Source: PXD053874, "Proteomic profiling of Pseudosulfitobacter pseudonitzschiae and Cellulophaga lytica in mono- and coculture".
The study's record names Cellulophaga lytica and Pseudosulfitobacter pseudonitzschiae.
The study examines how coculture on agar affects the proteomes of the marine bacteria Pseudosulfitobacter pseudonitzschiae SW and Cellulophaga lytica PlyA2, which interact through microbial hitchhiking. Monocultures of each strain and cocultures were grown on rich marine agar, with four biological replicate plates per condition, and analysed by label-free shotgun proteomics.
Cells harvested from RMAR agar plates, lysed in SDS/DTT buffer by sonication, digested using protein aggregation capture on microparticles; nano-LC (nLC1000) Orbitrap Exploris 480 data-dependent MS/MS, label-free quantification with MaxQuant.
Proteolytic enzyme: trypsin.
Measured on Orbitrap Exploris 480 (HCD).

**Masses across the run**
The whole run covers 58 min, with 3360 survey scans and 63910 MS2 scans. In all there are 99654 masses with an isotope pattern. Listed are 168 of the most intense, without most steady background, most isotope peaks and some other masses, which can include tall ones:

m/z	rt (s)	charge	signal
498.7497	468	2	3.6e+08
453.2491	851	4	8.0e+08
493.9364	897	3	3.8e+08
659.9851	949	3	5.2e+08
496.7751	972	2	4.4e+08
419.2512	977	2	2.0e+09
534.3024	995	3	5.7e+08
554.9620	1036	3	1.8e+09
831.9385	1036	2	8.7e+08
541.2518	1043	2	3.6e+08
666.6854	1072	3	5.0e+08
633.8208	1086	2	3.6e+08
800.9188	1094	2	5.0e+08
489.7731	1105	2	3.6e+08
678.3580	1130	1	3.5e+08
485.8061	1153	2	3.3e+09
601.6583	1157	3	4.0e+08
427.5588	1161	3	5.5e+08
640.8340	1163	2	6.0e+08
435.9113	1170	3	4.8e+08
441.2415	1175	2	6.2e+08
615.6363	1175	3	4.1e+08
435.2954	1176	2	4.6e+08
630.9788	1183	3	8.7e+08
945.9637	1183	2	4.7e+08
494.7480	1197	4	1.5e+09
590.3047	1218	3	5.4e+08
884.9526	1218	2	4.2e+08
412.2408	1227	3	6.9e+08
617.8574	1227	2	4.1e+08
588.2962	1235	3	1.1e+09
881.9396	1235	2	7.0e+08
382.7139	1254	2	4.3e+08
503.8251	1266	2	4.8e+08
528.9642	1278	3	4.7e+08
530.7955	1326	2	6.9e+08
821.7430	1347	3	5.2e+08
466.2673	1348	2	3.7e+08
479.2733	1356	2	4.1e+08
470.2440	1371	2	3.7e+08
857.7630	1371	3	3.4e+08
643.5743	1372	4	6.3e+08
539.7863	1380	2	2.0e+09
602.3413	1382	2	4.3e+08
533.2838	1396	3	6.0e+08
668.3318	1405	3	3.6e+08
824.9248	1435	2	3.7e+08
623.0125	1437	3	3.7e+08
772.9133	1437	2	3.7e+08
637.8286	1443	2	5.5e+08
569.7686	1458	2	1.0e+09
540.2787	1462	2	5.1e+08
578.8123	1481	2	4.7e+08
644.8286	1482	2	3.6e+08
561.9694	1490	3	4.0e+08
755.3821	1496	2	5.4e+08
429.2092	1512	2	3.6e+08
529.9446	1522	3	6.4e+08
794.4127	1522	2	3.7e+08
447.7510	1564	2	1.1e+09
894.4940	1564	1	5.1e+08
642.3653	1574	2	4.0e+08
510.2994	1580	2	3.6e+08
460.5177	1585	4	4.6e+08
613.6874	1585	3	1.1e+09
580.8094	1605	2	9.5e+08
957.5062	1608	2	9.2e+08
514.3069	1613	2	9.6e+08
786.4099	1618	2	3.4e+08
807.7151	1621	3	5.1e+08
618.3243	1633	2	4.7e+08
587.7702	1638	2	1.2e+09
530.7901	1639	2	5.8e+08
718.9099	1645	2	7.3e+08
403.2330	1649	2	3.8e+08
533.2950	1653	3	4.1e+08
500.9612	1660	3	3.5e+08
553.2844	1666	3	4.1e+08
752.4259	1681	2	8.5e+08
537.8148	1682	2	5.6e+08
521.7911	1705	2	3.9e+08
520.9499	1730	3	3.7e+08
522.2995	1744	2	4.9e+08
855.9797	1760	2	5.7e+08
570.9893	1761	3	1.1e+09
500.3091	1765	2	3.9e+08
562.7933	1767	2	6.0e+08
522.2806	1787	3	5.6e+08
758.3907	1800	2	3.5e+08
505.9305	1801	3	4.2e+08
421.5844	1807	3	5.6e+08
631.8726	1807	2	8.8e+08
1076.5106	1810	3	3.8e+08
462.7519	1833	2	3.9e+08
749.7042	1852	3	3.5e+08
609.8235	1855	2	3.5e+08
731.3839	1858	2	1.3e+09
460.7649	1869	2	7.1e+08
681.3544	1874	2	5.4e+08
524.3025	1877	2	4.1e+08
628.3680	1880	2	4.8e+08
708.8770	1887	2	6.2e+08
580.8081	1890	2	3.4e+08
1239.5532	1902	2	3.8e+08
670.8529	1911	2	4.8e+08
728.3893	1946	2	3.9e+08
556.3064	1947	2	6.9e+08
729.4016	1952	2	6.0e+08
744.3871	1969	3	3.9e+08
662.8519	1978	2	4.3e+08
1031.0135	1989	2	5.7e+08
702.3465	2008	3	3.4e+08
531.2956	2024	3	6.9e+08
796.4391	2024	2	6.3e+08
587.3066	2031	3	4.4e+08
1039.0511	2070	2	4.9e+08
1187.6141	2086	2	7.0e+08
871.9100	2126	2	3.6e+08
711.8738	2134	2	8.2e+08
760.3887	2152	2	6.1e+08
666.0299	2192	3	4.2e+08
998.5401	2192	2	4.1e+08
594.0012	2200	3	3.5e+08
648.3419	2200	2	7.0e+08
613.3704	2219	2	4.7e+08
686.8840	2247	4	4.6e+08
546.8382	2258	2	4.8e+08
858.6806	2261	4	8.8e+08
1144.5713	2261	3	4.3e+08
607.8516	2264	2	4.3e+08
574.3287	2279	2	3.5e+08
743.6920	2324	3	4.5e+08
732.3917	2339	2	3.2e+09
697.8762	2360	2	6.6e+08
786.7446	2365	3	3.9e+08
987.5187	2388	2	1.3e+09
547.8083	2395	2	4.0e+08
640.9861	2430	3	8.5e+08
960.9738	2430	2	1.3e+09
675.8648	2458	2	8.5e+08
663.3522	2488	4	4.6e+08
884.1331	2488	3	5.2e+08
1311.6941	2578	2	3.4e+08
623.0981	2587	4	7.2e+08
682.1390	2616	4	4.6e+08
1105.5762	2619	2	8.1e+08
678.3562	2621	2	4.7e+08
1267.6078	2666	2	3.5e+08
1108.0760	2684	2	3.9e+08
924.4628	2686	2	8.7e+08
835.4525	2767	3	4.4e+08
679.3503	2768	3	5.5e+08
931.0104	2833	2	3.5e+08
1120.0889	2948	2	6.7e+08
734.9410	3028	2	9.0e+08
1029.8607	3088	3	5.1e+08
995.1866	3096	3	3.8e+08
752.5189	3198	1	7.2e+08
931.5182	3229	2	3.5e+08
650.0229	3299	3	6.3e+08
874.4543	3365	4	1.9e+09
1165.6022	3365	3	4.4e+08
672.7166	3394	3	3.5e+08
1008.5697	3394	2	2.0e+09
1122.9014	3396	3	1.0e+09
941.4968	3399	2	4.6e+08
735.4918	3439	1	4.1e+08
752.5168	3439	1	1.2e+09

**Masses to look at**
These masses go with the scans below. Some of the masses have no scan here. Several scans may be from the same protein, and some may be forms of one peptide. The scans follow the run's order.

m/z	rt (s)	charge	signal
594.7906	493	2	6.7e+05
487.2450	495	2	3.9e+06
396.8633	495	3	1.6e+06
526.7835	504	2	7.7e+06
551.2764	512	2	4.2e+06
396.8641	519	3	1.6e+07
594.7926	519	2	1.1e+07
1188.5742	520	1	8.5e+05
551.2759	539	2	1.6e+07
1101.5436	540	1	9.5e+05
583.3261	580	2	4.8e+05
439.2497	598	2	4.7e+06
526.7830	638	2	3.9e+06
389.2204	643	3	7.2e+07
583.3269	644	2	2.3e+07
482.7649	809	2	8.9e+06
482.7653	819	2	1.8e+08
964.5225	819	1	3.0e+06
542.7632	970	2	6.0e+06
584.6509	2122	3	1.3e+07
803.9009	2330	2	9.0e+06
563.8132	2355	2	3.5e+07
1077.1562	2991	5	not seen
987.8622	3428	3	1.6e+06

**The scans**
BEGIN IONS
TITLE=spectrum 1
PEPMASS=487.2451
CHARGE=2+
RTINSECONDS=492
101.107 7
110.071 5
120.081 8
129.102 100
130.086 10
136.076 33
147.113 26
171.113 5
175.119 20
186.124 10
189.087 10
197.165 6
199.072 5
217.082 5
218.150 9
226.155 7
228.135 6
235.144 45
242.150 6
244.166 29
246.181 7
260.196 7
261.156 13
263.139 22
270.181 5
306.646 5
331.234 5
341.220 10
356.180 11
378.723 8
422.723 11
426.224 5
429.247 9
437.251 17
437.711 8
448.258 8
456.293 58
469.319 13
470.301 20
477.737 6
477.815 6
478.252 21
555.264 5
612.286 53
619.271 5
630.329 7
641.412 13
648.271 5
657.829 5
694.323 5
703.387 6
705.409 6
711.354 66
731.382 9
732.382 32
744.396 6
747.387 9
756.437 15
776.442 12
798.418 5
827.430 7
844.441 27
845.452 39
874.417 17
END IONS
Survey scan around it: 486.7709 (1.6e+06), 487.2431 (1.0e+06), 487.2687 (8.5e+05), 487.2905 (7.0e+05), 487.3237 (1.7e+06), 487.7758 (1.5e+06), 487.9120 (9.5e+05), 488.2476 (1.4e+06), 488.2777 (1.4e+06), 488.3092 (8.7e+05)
Best match: VYVGENHR
ID confidence: highly likely, 90%
Source protein: Citrate synthase (Celly_2176, F0RF22)
Annotation: y_6 = 711.354, y_5 = 612.286, a_2 = 235.144, imm(Y) = 136.076, b_2 = 263.139, y_1 = 175.119, y_7 = 874.417, y_6^2 = 356.180, y_7^2 = 437.711, y_4 = 555.264, imm(H) = 110.071, y_3 = 426.224, y_6-NH3 = 694.323, y_5^2 = 306.646

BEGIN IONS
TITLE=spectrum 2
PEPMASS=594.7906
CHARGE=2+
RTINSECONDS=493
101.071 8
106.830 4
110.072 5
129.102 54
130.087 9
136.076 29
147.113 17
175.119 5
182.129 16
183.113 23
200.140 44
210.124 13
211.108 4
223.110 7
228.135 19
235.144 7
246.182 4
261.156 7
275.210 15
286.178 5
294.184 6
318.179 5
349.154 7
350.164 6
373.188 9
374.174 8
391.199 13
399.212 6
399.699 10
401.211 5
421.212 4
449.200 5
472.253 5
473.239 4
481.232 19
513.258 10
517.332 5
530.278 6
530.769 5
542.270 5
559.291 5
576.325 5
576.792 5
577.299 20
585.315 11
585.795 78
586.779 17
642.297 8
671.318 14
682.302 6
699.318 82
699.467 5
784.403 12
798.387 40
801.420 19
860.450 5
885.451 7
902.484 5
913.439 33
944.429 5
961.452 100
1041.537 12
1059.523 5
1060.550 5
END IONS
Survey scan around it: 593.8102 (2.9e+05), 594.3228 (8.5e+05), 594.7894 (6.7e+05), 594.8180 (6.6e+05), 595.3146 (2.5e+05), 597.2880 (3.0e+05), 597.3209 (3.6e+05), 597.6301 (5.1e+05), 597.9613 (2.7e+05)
Best match: QVYVGENHRS
ID confidence: almost certain, 99%
Source protein: Citrate synthase (Celly_2176, F0RF22)
Annotation: y_8 = 961.452, y_6 = 699.318, precursor-H2O^2 = 585.795, a_2 = 200.140, y_7 = 798.387, imm(Y) = 136.076, b_2 = 228.135, y_8^2 = 481.232, b_3 = 391.199, b_2-H2O = 210.124, y_4 = 513.258, y_7^2 = 399.699, b_3-H2O = 373.188, y_5 = 642.297, b_3-NH3 = 374.174, a_1 = 101.071, y_6^2 = 350.164, y_3 = 399.212, y_6-NH3 = 682.302, b_9^2 = 542.270, y_9^2 = 530.769, b_4-H2O = 472.253, imm(H) = 110.072, y_8-NH3 = 944.429, b_4-NH3 = 473.239, b_2-NH3 = 211.108

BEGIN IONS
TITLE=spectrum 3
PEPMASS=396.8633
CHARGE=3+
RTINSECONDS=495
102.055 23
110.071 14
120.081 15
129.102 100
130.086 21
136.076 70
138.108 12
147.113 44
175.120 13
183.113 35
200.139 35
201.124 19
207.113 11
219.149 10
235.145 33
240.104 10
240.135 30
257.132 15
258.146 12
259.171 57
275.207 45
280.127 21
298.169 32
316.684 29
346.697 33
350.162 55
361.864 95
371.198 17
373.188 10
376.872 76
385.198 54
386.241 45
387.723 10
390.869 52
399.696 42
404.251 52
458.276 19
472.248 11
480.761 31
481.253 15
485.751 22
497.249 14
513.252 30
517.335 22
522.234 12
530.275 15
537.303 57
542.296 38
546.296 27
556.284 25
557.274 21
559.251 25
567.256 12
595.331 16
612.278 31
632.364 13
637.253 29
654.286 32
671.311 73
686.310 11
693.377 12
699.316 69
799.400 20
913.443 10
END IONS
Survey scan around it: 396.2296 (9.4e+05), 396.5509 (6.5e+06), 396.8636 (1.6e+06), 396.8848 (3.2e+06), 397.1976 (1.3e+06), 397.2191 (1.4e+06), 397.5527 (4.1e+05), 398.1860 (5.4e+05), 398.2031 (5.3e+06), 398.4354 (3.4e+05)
Best match: QVYVGENHRS
ID confidence: about even, 40%
Other possibilities: something else - about even, 60%
Source protein: Citrate synthase (Celly_2176, F0RF22), if the peptide is right
Annotation: imm(Y) = 136.076, y_6 = 699.316, y_6^2 = 350.162, y_7^2 = 399.696, a_2 = 200.139, y_4 = 513.252, imm(E) = 102.055, y_4^2 = 257.132, imm(H) = 110.071, b_3-H2O = 373.188

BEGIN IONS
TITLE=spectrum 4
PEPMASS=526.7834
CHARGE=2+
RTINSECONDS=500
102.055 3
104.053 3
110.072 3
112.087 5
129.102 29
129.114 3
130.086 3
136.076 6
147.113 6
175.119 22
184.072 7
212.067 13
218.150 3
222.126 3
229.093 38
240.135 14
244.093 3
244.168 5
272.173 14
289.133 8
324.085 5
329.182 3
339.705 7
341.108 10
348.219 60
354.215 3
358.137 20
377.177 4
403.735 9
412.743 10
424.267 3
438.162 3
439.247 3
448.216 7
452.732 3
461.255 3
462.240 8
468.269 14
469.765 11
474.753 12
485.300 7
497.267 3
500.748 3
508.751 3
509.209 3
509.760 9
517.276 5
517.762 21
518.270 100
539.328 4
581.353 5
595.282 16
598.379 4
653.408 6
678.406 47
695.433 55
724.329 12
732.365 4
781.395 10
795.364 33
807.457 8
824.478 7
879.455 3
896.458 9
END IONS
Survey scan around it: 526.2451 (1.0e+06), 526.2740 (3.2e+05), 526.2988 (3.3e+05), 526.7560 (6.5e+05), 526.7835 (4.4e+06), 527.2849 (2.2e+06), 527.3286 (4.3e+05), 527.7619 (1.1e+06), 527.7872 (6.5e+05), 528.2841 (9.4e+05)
Best match: NNEPIGRPR
ID confidence: almost certain, 99%
Source protein: Citrate synthase (Celly_2176, F0RF22)
Annotation: precursor-NH3^2 = 518.270, y_6^2 = 348.219, y_6 = 695.433, y_6-NH3 = 678.406, b_2 = 229.093, y_1 = 175.119, b_3 = 358.137, y_4-NH3 = 468.269, y_2 = 272.173, b_2-NH3 = 212.067, y_8^2 = 469.765, b_3-NH3 = 341.108, b_7 = 781.395, y_7^2 = 412.743, y_7-H2O^2 = 403.735, y_7-NH3 = 807.457, y_4 = 485.300, y_6-NH3^2 = 339.705, y_7 = 824.478, y_5-NH3 = 581.353, imm(R-NH3) = 112.087, y_5 = 598.379, y_8-NH3^2 = 461.255, imm(E) = 102.055, imm(R) = 129.114, internal PIGR = 424.267, internal NE = 244.093, b_4-NH3 = 438.162

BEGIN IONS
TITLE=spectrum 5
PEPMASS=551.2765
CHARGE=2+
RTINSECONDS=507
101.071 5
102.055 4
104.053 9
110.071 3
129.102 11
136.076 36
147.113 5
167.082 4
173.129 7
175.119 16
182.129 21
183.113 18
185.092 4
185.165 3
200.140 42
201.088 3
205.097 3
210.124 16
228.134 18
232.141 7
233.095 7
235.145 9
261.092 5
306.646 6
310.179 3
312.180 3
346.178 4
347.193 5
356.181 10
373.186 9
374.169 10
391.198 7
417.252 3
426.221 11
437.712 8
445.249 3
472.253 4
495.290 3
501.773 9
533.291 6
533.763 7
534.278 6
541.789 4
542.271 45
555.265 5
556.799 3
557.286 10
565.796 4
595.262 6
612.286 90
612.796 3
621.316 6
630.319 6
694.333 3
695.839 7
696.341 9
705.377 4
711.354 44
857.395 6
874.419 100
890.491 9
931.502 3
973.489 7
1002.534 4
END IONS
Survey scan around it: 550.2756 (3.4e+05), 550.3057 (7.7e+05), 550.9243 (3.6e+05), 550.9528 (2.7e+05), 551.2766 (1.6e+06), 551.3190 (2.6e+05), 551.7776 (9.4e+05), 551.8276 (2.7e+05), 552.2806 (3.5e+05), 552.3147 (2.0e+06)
Compared with scan 2, this peptide measures about 87.03 Da lighter. The peaks in common include scan 2's b_2 and b_3. Shifted by that mass, divided by the ion's charge: that scan's y_3 to 312.180 (y_2 here), y_4 to 426.221 (y_3 here), y_5 to 555.265 (y_4 here), y_6 to 612.286 (y_5 here), y_6^2 to 306.646 (y_5^2 here).
Best match: QVYVGENHR
ID confidence: almost certain, 99%
Source protein: Citrate synthase (Celly_2176, F0RF22)
Annotation: y_7 = 874.419, y_5 = 612.286, precursor-H2O^2 = 542.271, y_6 = 711.354, a_2 = 200.140, imm(Y) = 136.076, b_2 = 228.134, b_2-H2O = 210.124, y_1 = 175.119, y_3 = 426.221, y_6^2 = 356.181, b_3-NH3 = 374.169, b_3-H2O = 373.186, y_7^2 = 437.712, y_8 = 973.489, b_3 = 391.198, y_7-NH3 = 857.395, y_5-NH3 = 595.262, y_5^2 = 306.646, y_4 = 555.265, a_1 = 101.071, b_4-H2O = 472.253, imm(E) = 102.055, y_2 = 312.180, y_6-NH3 = 694.333, imm(H) = 110.071

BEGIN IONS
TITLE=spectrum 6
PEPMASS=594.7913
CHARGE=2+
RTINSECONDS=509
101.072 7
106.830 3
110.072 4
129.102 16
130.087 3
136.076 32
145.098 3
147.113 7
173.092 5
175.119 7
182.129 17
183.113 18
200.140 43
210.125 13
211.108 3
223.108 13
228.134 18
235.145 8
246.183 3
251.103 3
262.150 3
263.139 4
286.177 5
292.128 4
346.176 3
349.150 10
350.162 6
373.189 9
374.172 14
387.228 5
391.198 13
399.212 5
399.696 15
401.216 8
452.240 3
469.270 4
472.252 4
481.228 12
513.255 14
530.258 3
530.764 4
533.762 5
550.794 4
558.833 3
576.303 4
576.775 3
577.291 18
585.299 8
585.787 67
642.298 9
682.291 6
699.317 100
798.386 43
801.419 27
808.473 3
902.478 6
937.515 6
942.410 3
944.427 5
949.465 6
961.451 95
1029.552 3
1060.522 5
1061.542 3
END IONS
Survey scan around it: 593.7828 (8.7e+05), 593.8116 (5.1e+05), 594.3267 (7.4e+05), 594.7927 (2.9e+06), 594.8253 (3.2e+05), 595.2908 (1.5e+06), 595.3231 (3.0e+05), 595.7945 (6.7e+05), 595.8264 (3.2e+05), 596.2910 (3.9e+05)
The same precursor as scan 2 and at about the same time. The peaks in common include scan 2's y_5, y_6, y_6^2, y_7, y_7^2, y_8, y_8^2 and y_9^2.
Best match: QVYVGENHRS
ID confidence: almost certain, 99%
Source protein: Citrate synthase (Celly_2176, F0RF22)
Annotation: y_6 = 699.317, y_8 = 961.451, precursor-H2O^2 = 585.787, y_7 = 798.386, a_2 = 200.140, imm(Y) = 136.076, b_2 = 228.134, y_7^2 = 399.696, b_3-NH3 = 374.172, y_4 = 513.255, b_3 = 391.198, b_2-H2O = 210.125, y_8^2 = 481.228, y_5 = 642.298, b_3-H2O = 373.189, internal VY-CO = 235.145, a_1 = 101.072, y_6^2 = 350.162, y_6-NH3 = 682.291, y_3 = 399.212, b_9-NH3^2 = 533.762, y_8-NH3 = 944.427, y_9 = 1060.522, y_9^2 = 530.764, imm(H) = 110.072, b_4-H2O = 472.252, internal VY = 263.139, y_2 = 262.150, b_5-NH3 = 530.258, b_2-NH3 = 211.108

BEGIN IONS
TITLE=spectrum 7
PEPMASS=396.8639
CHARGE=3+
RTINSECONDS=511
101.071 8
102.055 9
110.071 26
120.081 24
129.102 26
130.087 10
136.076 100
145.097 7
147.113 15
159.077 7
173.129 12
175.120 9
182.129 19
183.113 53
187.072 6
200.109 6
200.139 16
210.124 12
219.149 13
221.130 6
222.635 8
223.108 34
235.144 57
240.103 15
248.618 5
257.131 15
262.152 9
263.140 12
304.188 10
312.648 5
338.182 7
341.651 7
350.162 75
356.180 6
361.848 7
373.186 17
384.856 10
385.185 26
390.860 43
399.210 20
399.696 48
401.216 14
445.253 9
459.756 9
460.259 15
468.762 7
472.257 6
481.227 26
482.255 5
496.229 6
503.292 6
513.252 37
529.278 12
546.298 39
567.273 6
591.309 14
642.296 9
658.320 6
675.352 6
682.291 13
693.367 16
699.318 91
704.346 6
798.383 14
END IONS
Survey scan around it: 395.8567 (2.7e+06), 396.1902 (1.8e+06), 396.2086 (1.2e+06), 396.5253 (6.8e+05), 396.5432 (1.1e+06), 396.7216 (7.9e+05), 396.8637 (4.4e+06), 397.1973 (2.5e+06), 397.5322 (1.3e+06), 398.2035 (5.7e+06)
Same neutral mass as scan 6, at another charge and at about the same time. Recurring here: that scan's y_3, y_4, y_5, y_6, y_6^2, y_7, y_7^2 and y_8^2.
Best match: QVYVGENHRS
ID confidence: almost certain, 99%
Source protein: Citrate synthase (Celly_2176, F0RF22)
Annotation: imm(Y) = 136.076, y_6 = 699.318, y_6^2 = 350.162, internal VY-CO = 235.144, y_7^2 = 399.696, precursor-H2O^3 = 390.860, y_4 = 513.252, y_8^2 = 481.227, imm(H) = 110.071, y_3 = 399.210, b_3-H2O = 373.186, a_2 = 200.139, y_4^2 = 257.131, y_7 = 798.383, y_6-NH3 = 682.291, b_5-H2O = 529.278, internal VY = 263.140, b_2-H2O = 210.124, imm(E) = 102.055, y_5 = 642.296, y_2 = 262.152, a_1 = 101.071, y_6-NH3^2 = 341.651, internal GE-CO = 159.077, y_3^2 = 200.109, y_4-NH3 = 496.229, internal GE = 187.072, b_6-H2O = 658.320, b_4-H2O = 472.257, y_4-NH3^2 = 248.618, y_5-H2O^2 = 312.648

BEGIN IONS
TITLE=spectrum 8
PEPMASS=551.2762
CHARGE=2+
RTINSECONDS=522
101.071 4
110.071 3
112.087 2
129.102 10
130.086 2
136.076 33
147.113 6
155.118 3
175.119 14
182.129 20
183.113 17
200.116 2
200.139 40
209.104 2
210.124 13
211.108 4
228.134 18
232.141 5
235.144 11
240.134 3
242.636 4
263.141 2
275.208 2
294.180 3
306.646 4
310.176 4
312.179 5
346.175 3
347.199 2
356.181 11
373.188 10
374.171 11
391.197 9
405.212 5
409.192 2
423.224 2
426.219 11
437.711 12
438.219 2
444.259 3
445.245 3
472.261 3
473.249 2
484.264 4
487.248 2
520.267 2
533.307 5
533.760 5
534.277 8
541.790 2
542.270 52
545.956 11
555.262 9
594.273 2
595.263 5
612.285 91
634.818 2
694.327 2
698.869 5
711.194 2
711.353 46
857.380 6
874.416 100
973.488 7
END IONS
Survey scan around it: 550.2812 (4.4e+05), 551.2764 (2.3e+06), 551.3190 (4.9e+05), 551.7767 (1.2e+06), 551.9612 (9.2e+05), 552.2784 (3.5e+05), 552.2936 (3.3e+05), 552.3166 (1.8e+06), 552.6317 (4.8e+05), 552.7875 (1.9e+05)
The same precursor as scan 5 and at about the same time. The peaks in common include scan 5's y_4, y_5, y_5^2, y_6, y_6^2, y_7, y_7^2 and y_8.
Best match: QVYVGENHR
ID confidence: almost certain, 99%
Source protein: Citrate synthase (Celly_2176, F0RF22)
Annotation: y_7 = 874.416, y_5 = 612.285, precursor-H2O^2 = 542.270, y_6 = 711.353, a_2 = 200.139, imm(Y) = 136.076, b_2 = 228.134, y_1 = 175.119, b_2-H2O = 210.124, y_7^2 = 437.711, b_3-NH3 = 374.171, internal VY-CO = 235.144, y_3 = 426.219, y_6^2 = 356.181, b_3-H2O = 373.188, y_4 = 555.262, b_3 = 391.197, y_8 = 973.488, y_7-NH3 = 857.380, y_5-NH3 = 595.263, y_2 = 312.179, y_5^2 = 306.646, a_1 = 101.071, b_2-NH3 = 211.108, imm(H) = 110.071, b_4-H2O = 472.261, y_6-NH3 = 694.327, y_8^2 = 487.248, imm(R-NH3) = 112.087, internal VY = 263.141, y_5-H2O = 594.273, y_3-NH3 = 409.192

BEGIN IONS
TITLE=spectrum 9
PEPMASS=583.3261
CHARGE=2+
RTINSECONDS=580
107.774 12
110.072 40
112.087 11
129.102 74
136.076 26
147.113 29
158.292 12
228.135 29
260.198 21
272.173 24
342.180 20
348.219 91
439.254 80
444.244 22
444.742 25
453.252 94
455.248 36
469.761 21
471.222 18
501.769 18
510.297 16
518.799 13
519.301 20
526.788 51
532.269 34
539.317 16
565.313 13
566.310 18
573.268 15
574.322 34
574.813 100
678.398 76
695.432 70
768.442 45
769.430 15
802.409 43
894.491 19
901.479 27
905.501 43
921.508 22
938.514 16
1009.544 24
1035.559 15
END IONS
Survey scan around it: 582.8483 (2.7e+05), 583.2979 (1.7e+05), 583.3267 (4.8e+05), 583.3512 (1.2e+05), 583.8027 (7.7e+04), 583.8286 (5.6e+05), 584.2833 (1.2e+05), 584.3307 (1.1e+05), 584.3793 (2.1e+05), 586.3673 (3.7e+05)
Compared with scan 4, the neutral mass is about 113.09 Da heavier. Shared peaks include scan 4's y_2, y_6, y_6^2 and y_8^2. Moved by the same mass: scan 4's b_2 to 342.180 (b_3 here), b_3 to 471.222 (b_4 here), b_7 to 894.491 (b_8 here).
Best match: LNNEPIGRPR
ID confidence: almost certain, 99%
Source protein: Citrate synthase (Celly_2176, F0RF22)
Annotation: precursor-NH3^2 = 574.813, y_6^2 = 348.219, y_6-NH3 = 678.398, y_6 = 695.432, y_9^2 = 526.788, precursor-H2O^2 = 574.322, b_2 = 228.135, y_2 = 272.173, y_8-NH3 = 921.508, y_8^2 = 469.761, b_3 = 342.180, b_8 = 894.491, b_4 = 471.222, y_8 = 938.514, imm(R-NH3) = 112.087

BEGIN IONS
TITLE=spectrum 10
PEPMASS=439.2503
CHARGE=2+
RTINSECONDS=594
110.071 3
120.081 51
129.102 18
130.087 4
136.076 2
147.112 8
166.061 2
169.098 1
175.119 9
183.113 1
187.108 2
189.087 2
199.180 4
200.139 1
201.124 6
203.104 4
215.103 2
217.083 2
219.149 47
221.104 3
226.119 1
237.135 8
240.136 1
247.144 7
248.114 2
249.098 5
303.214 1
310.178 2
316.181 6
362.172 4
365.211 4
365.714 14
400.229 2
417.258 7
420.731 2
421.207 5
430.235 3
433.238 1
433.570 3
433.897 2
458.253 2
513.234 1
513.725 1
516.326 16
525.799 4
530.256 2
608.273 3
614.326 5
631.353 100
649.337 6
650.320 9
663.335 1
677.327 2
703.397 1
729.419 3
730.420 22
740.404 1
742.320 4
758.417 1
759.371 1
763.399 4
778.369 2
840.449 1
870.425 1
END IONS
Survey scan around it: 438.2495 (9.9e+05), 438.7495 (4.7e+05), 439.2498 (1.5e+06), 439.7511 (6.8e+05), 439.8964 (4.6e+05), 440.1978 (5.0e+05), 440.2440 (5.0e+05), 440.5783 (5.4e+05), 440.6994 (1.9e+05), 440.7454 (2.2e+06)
Best match: FVDVNKR
ID confidence: almost certain, 99%
Source protein: Citrate synthase (Celly_2176, F0RF22)
Annotation: y_5 = 631.353, imm(F) = 120.081, a_2 = 219.149, y_6 = 730.420, y_4 = 516.326, y_6^2 = 365.714, y_1 = 175.119, b_2 = 247.144, y_3 = 417.258, y_5^2 = 316.181, y_5-NH3 = 614.326, b_3 = 362.172, internal VD = 215.103, internal VD-CO = 187.108, y_3-NH3 = 400.229, y_2 = 303.214

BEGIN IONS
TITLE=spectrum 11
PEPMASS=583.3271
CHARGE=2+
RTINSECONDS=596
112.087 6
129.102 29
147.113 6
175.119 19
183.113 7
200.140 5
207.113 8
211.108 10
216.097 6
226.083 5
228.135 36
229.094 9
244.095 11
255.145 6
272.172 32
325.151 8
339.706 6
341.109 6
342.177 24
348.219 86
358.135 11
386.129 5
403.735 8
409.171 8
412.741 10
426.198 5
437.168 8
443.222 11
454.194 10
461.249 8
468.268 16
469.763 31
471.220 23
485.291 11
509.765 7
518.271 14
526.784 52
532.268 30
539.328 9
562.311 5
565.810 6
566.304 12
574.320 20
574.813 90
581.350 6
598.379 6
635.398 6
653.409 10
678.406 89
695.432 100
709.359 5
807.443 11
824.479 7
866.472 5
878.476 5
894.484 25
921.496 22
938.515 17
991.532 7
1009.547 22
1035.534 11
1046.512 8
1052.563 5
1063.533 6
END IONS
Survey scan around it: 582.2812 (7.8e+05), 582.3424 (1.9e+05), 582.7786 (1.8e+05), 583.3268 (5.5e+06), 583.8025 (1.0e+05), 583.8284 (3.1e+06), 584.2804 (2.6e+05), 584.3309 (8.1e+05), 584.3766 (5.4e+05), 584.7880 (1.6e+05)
Same precursor as scan 9 and at about the same time. The peaks in common include that scan's b_4, b_8, y_2, y_6, y_6^2, y_8, y_8^2 and y_9^2.
Best match: LNNEPIGRPR
ID confidence: almost certain, 99%
Source protein: Citrate synthase (Celly_2176, F0RF22)
Annotation: y_6 = 695.432, precursor-NH3^2 = 574.813, y_6-NH3 = 678.406, y_6^2 = 348.219, y_9^2 = 526.784, b_2 = 228.135, y_2 = 272.172, y_8^2 = 469.763, b_8 = 894.484, b_3 = 342.177, b_4 = 471.220, y_8-NH3 = 921.496, precursor-H2O^2 = 574.320, y_1 = 175.119, y_8 = 938.515, y_4-NH3 = 468.268, y_9-NH3^2 = 518.271, internal NE = 244.095, y_9-NH3 = 1035.534, y_4 = 485.291, y_7-NH3 = 807.443, internal NNE = 358.135, b_4-NH3 = 454.194, y_7^2 = 412.741, b_2-NH3 = 211.108, internal NN = 229.094, y_8-NH3^2 = 461.249, b_3-NH3 = 325.151, y_7-H2O^2 = 403.735, y_7 = 824.479, b_9 = 991.532, imm(R-NH3) = 112.087, y_6-NH3^2 = 339.706, internal NE-CO = 216.097, y_5 = 598.379, y_2-NH3 = 255.145, y_5-NH3 = 581.350, a_2 = 200.140, internal NE-H2O = 226.083, y_9 = 1052.563

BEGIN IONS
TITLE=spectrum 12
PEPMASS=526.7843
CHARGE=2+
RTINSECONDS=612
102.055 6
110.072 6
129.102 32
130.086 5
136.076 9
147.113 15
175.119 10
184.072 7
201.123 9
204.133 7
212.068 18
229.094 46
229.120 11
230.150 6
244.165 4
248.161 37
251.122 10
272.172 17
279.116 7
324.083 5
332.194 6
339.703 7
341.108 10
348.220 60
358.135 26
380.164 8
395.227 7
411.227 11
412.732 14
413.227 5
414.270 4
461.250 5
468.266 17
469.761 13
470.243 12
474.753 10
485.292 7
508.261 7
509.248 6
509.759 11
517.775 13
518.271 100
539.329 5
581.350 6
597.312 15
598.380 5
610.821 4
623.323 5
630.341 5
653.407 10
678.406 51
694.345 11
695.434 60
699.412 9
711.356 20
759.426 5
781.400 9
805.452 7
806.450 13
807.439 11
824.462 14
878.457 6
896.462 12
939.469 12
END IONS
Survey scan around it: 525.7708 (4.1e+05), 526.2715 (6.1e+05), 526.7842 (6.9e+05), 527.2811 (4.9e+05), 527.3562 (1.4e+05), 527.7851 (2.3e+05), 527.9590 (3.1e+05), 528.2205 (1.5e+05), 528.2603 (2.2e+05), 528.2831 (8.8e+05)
Same precursor as scan 4, but 2 min later. Shared peaks include that scan's y_1, y_2, y_4, y_5, y_6, y_6^2, y_7 and y_8^2.
Best match: NNEPIGRPR
ID confidence: almost certain, 99%
Source protein: Citrate synthase (Celly_2176, F0RF22)
Annotation: precursor-NH3^2 = 518.271, y_6^2 = 348.220, y_6 = 695.434, y_6-NH3 = 678.406, b_2 = 229.094, b_3 = 358.135, b_2-NH3 = 212.068, y_4-NH3 = 468.266, y_2 = 272.172, y_7 = 824.462, y_8^2 = 469.761, precursor-H2O^2 = 517.775, y_7-NH3 = 807.439, b_3-NH3 = 341.108, y_1 = 175.119, b_7 = 781.400, y_4 = 485.292, y_6-NH3^2 = 339.703, y_5-NH3 = 581.350, b_8 = 878.457, imm(E) = 102.055, y_5 = 598.380, y_8-NH3^2 = 461.250

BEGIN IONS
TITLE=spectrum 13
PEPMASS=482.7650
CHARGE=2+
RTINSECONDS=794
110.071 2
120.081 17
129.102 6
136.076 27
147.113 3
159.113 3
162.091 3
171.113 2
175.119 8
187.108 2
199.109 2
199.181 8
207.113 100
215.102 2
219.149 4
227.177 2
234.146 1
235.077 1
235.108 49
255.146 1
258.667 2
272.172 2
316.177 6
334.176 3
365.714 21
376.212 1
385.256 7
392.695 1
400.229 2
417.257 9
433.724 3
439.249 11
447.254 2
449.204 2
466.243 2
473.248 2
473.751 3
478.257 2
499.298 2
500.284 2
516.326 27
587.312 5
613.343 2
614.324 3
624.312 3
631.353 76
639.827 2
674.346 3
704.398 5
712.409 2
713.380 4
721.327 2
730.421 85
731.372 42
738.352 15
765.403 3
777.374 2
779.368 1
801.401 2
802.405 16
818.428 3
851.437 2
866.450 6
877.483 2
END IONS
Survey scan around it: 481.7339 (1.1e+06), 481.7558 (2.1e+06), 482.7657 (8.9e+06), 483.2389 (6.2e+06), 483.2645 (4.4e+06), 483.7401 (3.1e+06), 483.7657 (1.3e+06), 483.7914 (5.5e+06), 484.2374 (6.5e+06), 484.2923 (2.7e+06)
Relative to scan 10, the neutral mass is about 87.03 Da heavier. Shared peaks include scan 10's y_1, y_3, y_4, y_5, y_5^2, y_6 and y_6^2. Moved by the same mass: that scan's b_2 to 334.176 (b_3 here), b_3 to 449.204 (b_4 here).
Best match: SFVDVNKR
ID confidence: almost certain, 99%
Source protein: Citrate synthase (Celly_2176, F0RF22)
Annotation: a_2 = 207.113, y_6 = 730.421, y_5 = 631.353, b_2 = 235.108, y_4 = 516.326, y_6^2 = 365.714, imm(F) = 120.081, y_7^2 = 439.249, y_3 = 417.257, y_1 = 175.119, y_5^2 = 316.177, y_5-NH3 = 614.324, b_3 = 334.176, b_4 = 449.204, internal VD-CO = 187.108, y_3-NH3 = 400.229, y_7 = 877.483, y_5-H2O = 613.343, internal VD = 215.102, y_6-H2O = 712.409, y_4-NH3 = 499.298, y_4^2 = 258.667
Likely interfering peptide: YAGSSDLPR, charge 2, m/z 483.24; its peaks: y_2 = 272.172, y_3 = 385.256, y_4 = 500.284, y_5 = 587.312, y_6 = 674.346, y_7 = 731.372, y_8 = 802.405

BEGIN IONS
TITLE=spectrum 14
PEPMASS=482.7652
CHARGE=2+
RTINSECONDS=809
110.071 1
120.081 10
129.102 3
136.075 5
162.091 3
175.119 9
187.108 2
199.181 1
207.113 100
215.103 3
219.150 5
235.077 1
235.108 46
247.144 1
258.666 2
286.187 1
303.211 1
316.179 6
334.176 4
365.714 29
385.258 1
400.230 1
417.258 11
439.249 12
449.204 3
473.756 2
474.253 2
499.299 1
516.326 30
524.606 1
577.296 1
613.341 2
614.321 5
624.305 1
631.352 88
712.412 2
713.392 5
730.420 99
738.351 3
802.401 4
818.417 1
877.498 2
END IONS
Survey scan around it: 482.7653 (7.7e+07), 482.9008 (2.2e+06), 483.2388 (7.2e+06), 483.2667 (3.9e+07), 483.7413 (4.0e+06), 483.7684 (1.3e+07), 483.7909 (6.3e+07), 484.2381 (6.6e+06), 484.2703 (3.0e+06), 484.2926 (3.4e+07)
The same precursor as scan 13 and at about the same time. Recurring here: that scan's y_3, y_4, y_4^2, y_5, y_5^2, y_6, y_6^2 and y_7^2.
Best match: SFVDVNKR
ID confidence: almost certain, 99%
Source protein: Citrate synthase (Celly_2176, F0RF22)
Annotation: a_2 = 207.113, y_6 = 730.420, y_5 = 631.352, b_2 = 235.108, y_4 = 516.326, y_6^2 = 365.714, y_7^2 = 439.249, y_3 = 417.258, imm(F) = 120.081, y_1 = 175.119, y_5^2 = 316.179, internal FV-CO = 219.150, y_5-NH3 = 614.321, y_6-NH3 = 713.392, b_3 = 334.176, b_4 = 449.204, internal VD = 215.103, y_6-H2O = 712.412, precursor-NH3^2 = 474.253, y_5-H2O = 613.341, y_4^2 = 258.666, precursor-H2O^2 = 473.756, internal VD-CO = 187.108, y_4-NH3 = 499.299, internal FV = 247.144, y_2 = 303.211, y_2-NH3 = 286.187, y_3-NH3 = 400.230

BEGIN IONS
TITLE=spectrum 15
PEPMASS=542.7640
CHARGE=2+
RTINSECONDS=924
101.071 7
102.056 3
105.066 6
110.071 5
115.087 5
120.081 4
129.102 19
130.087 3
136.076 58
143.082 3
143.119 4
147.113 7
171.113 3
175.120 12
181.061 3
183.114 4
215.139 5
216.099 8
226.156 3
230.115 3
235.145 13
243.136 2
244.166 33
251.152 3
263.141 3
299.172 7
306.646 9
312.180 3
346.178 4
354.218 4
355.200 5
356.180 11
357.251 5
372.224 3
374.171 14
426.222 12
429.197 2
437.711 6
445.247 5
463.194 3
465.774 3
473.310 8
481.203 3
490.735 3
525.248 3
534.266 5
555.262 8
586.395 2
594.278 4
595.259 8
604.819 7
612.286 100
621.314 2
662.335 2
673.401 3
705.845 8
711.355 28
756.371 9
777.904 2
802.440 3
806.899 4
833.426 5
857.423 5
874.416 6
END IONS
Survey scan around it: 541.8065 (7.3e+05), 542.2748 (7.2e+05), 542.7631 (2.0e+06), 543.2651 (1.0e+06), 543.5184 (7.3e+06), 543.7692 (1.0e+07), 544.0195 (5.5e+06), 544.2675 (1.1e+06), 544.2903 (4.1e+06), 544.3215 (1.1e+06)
Relative to scan 8, the neutral mass is about 17.02 Da lighter. The peaks in common include that scan's y_3, y_4, y_5, y_5^2, y_6, y_6^2, y_7 and y_7^2. Shifted by that mass: that scan's b_3 to 374.171.
Best match: [-17.0265]-QVYVGENHR
ID confidence: almost certain, 99%
Source protein: Citrate synthase (Celly_2176, F0RF22)
Annotation: y_5 = 612.286, imm(Y) = 136.076, y_6 = 711.355, b_3 = 374.171, internal VY-CO = 235.145, y_1 = 175.120, y_3 = 426.222, y_6^2 = 356.180, y_5^2 = 306.646, y_4 = 555.262, y_5-NH3 = 595.259, imm(Q) = 101.071, y_7 = 874.416, y_7^2 = 437.711, imm(H) = 110.071, a_2 = 183.114, y_5-H2O = 594.278, a_3 = 346.178, y_2 = 312.180, internal VY = 263.141, imm(E) = 102.056, y_7-NH3^2 = 429.197

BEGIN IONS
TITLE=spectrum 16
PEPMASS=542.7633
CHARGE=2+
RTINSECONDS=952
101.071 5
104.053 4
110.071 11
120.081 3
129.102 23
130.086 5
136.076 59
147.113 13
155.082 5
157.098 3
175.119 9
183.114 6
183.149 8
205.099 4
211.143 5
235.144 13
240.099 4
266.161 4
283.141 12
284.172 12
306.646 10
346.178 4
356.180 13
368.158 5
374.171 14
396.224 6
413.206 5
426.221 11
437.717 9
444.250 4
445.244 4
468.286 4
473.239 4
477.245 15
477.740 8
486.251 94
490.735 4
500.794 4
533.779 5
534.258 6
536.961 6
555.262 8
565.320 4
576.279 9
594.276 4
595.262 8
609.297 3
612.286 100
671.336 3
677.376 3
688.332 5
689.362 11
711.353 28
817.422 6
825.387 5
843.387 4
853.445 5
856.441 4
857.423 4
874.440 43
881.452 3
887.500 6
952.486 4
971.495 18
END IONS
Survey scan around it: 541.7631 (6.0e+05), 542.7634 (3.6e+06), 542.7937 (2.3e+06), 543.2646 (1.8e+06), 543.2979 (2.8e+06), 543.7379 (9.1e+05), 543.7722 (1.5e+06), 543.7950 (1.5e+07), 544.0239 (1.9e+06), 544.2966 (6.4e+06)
Same precursor as scan 15 and at about the same time. The peaks in common include scan 15's b_3, y_1, y_3, y_4, y_5, y_5^2, y_6 and y_6^2.
Best match: [-17.0265]-QVYVGENHR
ID confidence: almost certain, 99%
Source protein: Citrate synthase (Celly_2176, F0RF22)
Annotation: y_5 = 612.286, imm(Y) = 136.076, y_6 = 711.353, internal VG-CO = 129.102, b_3 = 374.171, y_6^2 = 356.180, imm(H) = 110.071, y_3 = 426.221, y_5^2 = 306.646, y_1 = 175.119, y_4 = 555.262, y_5-NH3 = 595.262, a_2 = 183.114, imm(Q) = 101.071, b_4 = 473.239, a_3 = 346.178, a_4 = 445.244, y_5-H2O = 594.276, internal VG = 157.098

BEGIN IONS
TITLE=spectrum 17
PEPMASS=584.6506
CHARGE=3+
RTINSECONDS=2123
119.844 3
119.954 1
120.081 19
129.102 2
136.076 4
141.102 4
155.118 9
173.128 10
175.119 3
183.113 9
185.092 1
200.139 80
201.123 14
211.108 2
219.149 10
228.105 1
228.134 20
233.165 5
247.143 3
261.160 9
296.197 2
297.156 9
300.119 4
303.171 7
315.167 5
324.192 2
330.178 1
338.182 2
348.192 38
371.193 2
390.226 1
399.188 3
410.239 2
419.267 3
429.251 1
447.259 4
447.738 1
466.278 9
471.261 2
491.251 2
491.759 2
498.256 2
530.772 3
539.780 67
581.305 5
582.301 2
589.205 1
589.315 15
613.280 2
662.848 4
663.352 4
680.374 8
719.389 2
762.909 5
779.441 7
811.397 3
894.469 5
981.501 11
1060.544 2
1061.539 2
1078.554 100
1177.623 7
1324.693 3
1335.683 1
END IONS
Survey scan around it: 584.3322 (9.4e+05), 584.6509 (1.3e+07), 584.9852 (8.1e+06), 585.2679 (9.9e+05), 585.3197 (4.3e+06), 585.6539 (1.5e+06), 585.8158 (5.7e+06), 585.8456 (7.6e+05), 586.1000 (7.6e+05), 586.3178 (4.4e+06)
Best match: unidentified

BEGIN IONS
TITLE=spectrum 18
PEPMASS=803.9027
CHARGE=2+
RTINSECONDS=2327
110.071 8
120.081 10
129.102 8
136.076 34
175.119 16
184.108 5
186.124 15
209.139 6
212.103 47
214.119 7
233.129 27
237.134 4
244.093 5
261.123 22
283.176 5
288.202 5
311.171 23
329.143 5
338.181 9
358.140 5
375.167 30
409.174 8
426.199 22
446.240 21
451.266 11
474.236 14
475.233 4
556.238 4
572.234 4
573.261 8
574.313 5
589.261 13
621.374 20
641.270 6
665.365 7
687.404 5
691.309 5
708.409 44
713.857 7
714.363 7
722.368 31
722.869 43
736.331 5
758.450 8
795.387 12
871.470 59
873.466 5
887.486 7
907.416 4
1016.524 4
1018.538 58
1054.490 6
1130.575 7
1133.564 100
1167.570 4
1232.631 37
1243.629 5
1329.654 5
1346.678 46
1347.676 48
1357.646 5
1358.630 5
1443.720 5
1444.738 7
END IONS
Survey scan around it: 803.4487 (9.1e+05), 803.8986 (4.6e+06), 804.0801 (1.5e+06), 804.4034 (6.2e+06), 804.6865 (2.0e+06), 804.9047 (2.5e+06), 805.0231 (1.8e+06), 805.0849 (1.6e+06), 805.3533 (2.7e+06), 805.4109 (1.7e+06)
Best match: YPNVDFYSGIIYR
ID confidence: almost certain, 99%
Source protein: Citrate synthase (Celly_2176, F0RF22)
Annotation: y_9 = 1133.564, y_7 = 871.470, y_8 = 1018.538, y_11 iso1 = 1347.676, internal PN = 212.103, y_11 = 1346.678, y_6 = 708.409, y_12^2 iso1 = 722.869, y_10 = 1232.631, imm(Y) = 136.076, y_12^2 = 722.368, b_3 = 375.167, a_2 = 233.129, internal PNV = 311.171, b_2 = 261.123, internal PNVD = 426.199, a_4 = 446.240, y_5 = 621.374, y_1 = 175.119, internal NV-CO = 186.124, b_4 = 474.236, b_5 = 589.261, precursor-NH3^2 = 795.387, y_3 = 451.266, imm(F) = 120.081, y_2 = 338.181, internal NV = 214.119, y_12-NH3^2 iso1 = 714.363, y_12-NH3^2 = 713.857, internal NVD = 329.143, b_3-NH3 = 358.140, internal PN-CO = 184.108, y_12 = 1443.720, y_11-NH3 = 1329.654, b_6 = 736.331, b_5-NH3 = 572.234

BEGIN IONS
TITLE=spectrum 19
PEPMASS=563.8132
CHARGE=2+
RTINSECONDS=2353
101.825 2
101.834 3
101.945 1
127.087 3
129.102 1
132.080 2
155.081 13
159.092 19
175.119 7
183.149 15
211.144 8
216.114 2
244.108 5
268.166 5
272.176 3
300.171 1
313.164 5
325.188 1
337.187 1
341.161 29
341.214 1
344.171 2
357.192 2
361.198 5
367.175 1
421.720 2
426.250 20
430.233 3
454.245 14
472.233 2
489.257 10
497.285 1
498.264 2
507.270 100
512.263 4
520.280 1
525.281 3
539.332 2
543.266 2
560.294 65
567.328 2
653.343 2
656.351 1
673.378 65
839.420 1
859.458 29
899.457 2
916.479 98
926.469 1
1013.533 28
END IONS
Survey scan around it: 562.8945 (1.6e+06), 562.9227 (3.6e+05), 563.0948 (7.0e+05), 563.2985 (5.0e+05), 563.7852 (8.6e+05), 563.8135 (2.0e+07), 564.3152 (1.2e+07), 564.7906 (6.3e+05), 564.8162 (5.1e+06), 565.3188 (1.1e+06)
Best match: LPGWIAQWR
ID confidence: almost certain, 99%
Source protein: Citrate synthase (Celly_2176, F0RF22)
Annotation: y_8^2 = 507.270, y_7 = 916.479, y_4 = 560.294, y_5 = 673.378, internal PGW = 341.161, y_6 = 859.458, y_8 = 1013.533, a_4 = 426.250, imm(W) = 159.092, a_2 = 183.149, b_4 = 454.245, internal PG = 155.081, y_3 = 489.257, b_2 = 211.144, y_1 = 175.119, y_2 = 361.198, b_3 = 268.166, internal GW = 244.108, y_6^2 = 430.233, internal PGWIA = 525.281, internal WI-CO = 272.176, internal PG-CO = 127.087, internal GW-CO = 216.114, y_2-NH3 = 344.171, y_6-NH3^2 = 421.720, internal PGWIAQ = 653.343, y_4-NH3 = 543.266, internal GWI = 357.192, b_5 = 567.328, a_5 = 539.332, y_7-NH3 = 899.457, y_3-NH3 = 472.233, y_5-NH3 = 656.351, internal WI = 300.171

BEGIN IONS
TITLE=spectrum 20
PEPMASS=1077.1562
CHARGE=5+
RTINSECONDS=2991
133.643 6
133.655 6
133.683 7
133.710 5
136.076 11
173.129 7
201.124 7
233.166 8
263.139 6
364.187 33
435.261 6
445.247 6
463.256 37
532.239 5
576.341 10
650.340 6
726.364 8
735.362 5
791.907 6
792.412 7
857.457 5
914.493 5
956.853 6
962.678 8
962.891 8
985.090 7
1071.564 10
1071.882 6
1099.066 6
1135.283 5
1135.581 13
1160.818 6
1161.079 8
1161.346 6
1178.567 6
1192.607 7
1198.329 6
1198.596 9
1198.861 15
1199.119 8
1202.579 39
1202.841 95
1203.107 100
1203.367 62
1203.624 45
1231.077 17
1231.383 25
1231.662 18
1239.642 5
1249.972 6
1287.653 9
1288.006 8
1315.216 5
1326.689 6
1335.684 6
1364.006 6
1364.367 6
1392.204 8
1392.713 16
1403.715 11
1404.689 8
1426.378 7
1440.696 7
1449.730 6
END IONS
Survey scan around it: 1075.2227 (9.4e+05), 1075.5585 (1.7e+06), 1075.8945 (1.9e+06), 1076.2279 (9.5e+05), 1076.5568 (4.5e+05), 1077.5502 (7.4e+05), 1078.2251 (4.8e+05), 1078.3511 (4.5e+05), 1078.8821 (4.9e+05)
Best match: not identified

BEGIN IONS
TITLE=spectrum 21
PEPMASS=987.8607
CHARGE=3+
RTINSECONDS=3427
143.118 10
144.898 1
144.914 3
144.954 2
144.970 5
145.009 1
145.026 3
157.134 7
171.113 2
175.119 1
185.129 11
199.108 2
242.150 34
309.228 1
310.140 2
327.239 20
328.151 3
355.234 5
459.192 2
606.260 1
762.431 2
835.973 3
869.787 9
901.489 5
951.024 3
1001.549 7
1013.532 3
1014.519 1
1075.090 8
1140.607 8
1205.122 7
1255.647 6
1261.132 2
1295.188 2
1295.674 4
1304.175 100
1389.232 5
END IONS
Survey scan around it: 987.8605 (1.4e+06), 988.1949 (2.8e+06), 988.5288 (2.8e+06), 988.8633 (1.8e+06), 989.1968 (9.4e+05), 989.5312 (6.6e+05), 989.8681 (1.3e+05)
Best match: ALGIPTEMFTVMFALGRLPGWIAQWR
ID confidence: almost certain, 99%
Source protein: Citrate synthase (Celly_2176, F0RF22)
Annotation: y_22^2 = 1304.175, b_3 = 242.150, a_4 = 327.239, b_2 = 185.129, internal LG-CO = 143.118, y_19^2 = 1140.607, y_18^2 = 1075.090, a_2 = 157.134, y_17^2 = 1001.549, y_20^2 = 1205.122, y_21^2 = 1255.647, b_4 = 355.234, y_24^2 = 1389.232, y_15^2 = 901.489, internal PTE = 328.151, y_16^2 = 951.024, y_14^2 = 835.973, y_8 = 1013.532, internal LG = 171.113, internal PTE-H2O = 310.140, internal PT = 199.108, internal PTEM = 459.192, y_13^2 = 762.431, y_1 = 175.119, internal PTEMF = 606.260

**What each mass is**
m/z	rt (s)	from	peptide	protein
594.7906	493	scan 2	QVYVGENHRS	Citrate synthase (F0RF22)
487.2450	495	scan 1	VYVGENHR	Citrate synthase (F0RF22)
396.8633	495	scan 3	QVYVGENHRS (only a guess)	Citrate synthase (F0RF22), if the peptide is right
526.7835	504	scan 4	NNEPIGRPR	Citrate synthase (F0RF22)
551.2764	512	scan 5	QVYVGENHR	Citrate synthase (F0RF22)
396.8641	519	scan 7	QVYVGENHRS	Citrate synthase (F0RF22)
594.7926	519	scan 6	QVYVGENHRS	Citrate synthase (F0RF22)
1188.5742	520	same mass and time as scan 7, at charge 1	QVYVGENHRS	Citrate synthase (F0RF22)
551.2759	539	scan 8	QVYVGENHR	Citrate synthase (F0RF22)
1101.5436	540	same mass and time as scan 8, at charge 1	QVYVGENHR	Citrate synthase (F0RF22)
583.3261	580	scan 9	LNNEPIGRPR	Citrate synthase (F0RF22)
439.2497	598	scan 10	FVDVNKR	Citrate synthase (F0RF22)
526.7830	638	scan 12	NNEPIGRPR	Citrate synthase (F0RF22)
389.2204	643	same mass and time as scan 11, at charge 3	LNNEPIGRPR	Citrate synthase (F0RF22)
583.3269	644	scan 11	LNNEPIGRPR	Citrate synthase (F0RF22)
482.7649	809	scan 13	SFVDVNKR	Citrate synthase (F0RF22)
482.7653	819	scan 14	SFVDVNKR	Citrate synthase (F0RF22)
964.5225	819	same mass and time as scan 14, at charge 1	SFVDVNKR	Citrate synthase (F0RF22)
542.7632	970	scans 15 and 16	[-17.0265]-QVYVGENHR	Citrate synthase (F0RF22)
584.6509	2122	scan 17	unknown	-
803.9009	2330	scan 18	YPNVDFYSGIIYR	Citrate synthase (F0RF22)
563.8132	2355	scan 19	LPGWIAQWR	Citrate synthase (F0RF22)
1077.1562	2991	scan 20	unknown	-
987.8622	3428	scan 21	ALGIPTEMFTVMFALGRLPGWIAQWR	Citrate synthase (F0RF22)

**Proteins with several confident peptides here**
- Scans 1, 2, 4, 5, 6, 7, 8, 9, 10, 11, 12, 13, 14, 15, 16, 18, 19 and 21: 10 peptides of Citrate synthase (Celly_2176, F0RF22). These scans cover residues 359-397 and 401-427 of its 427 residues. Scan 3 may belong here too.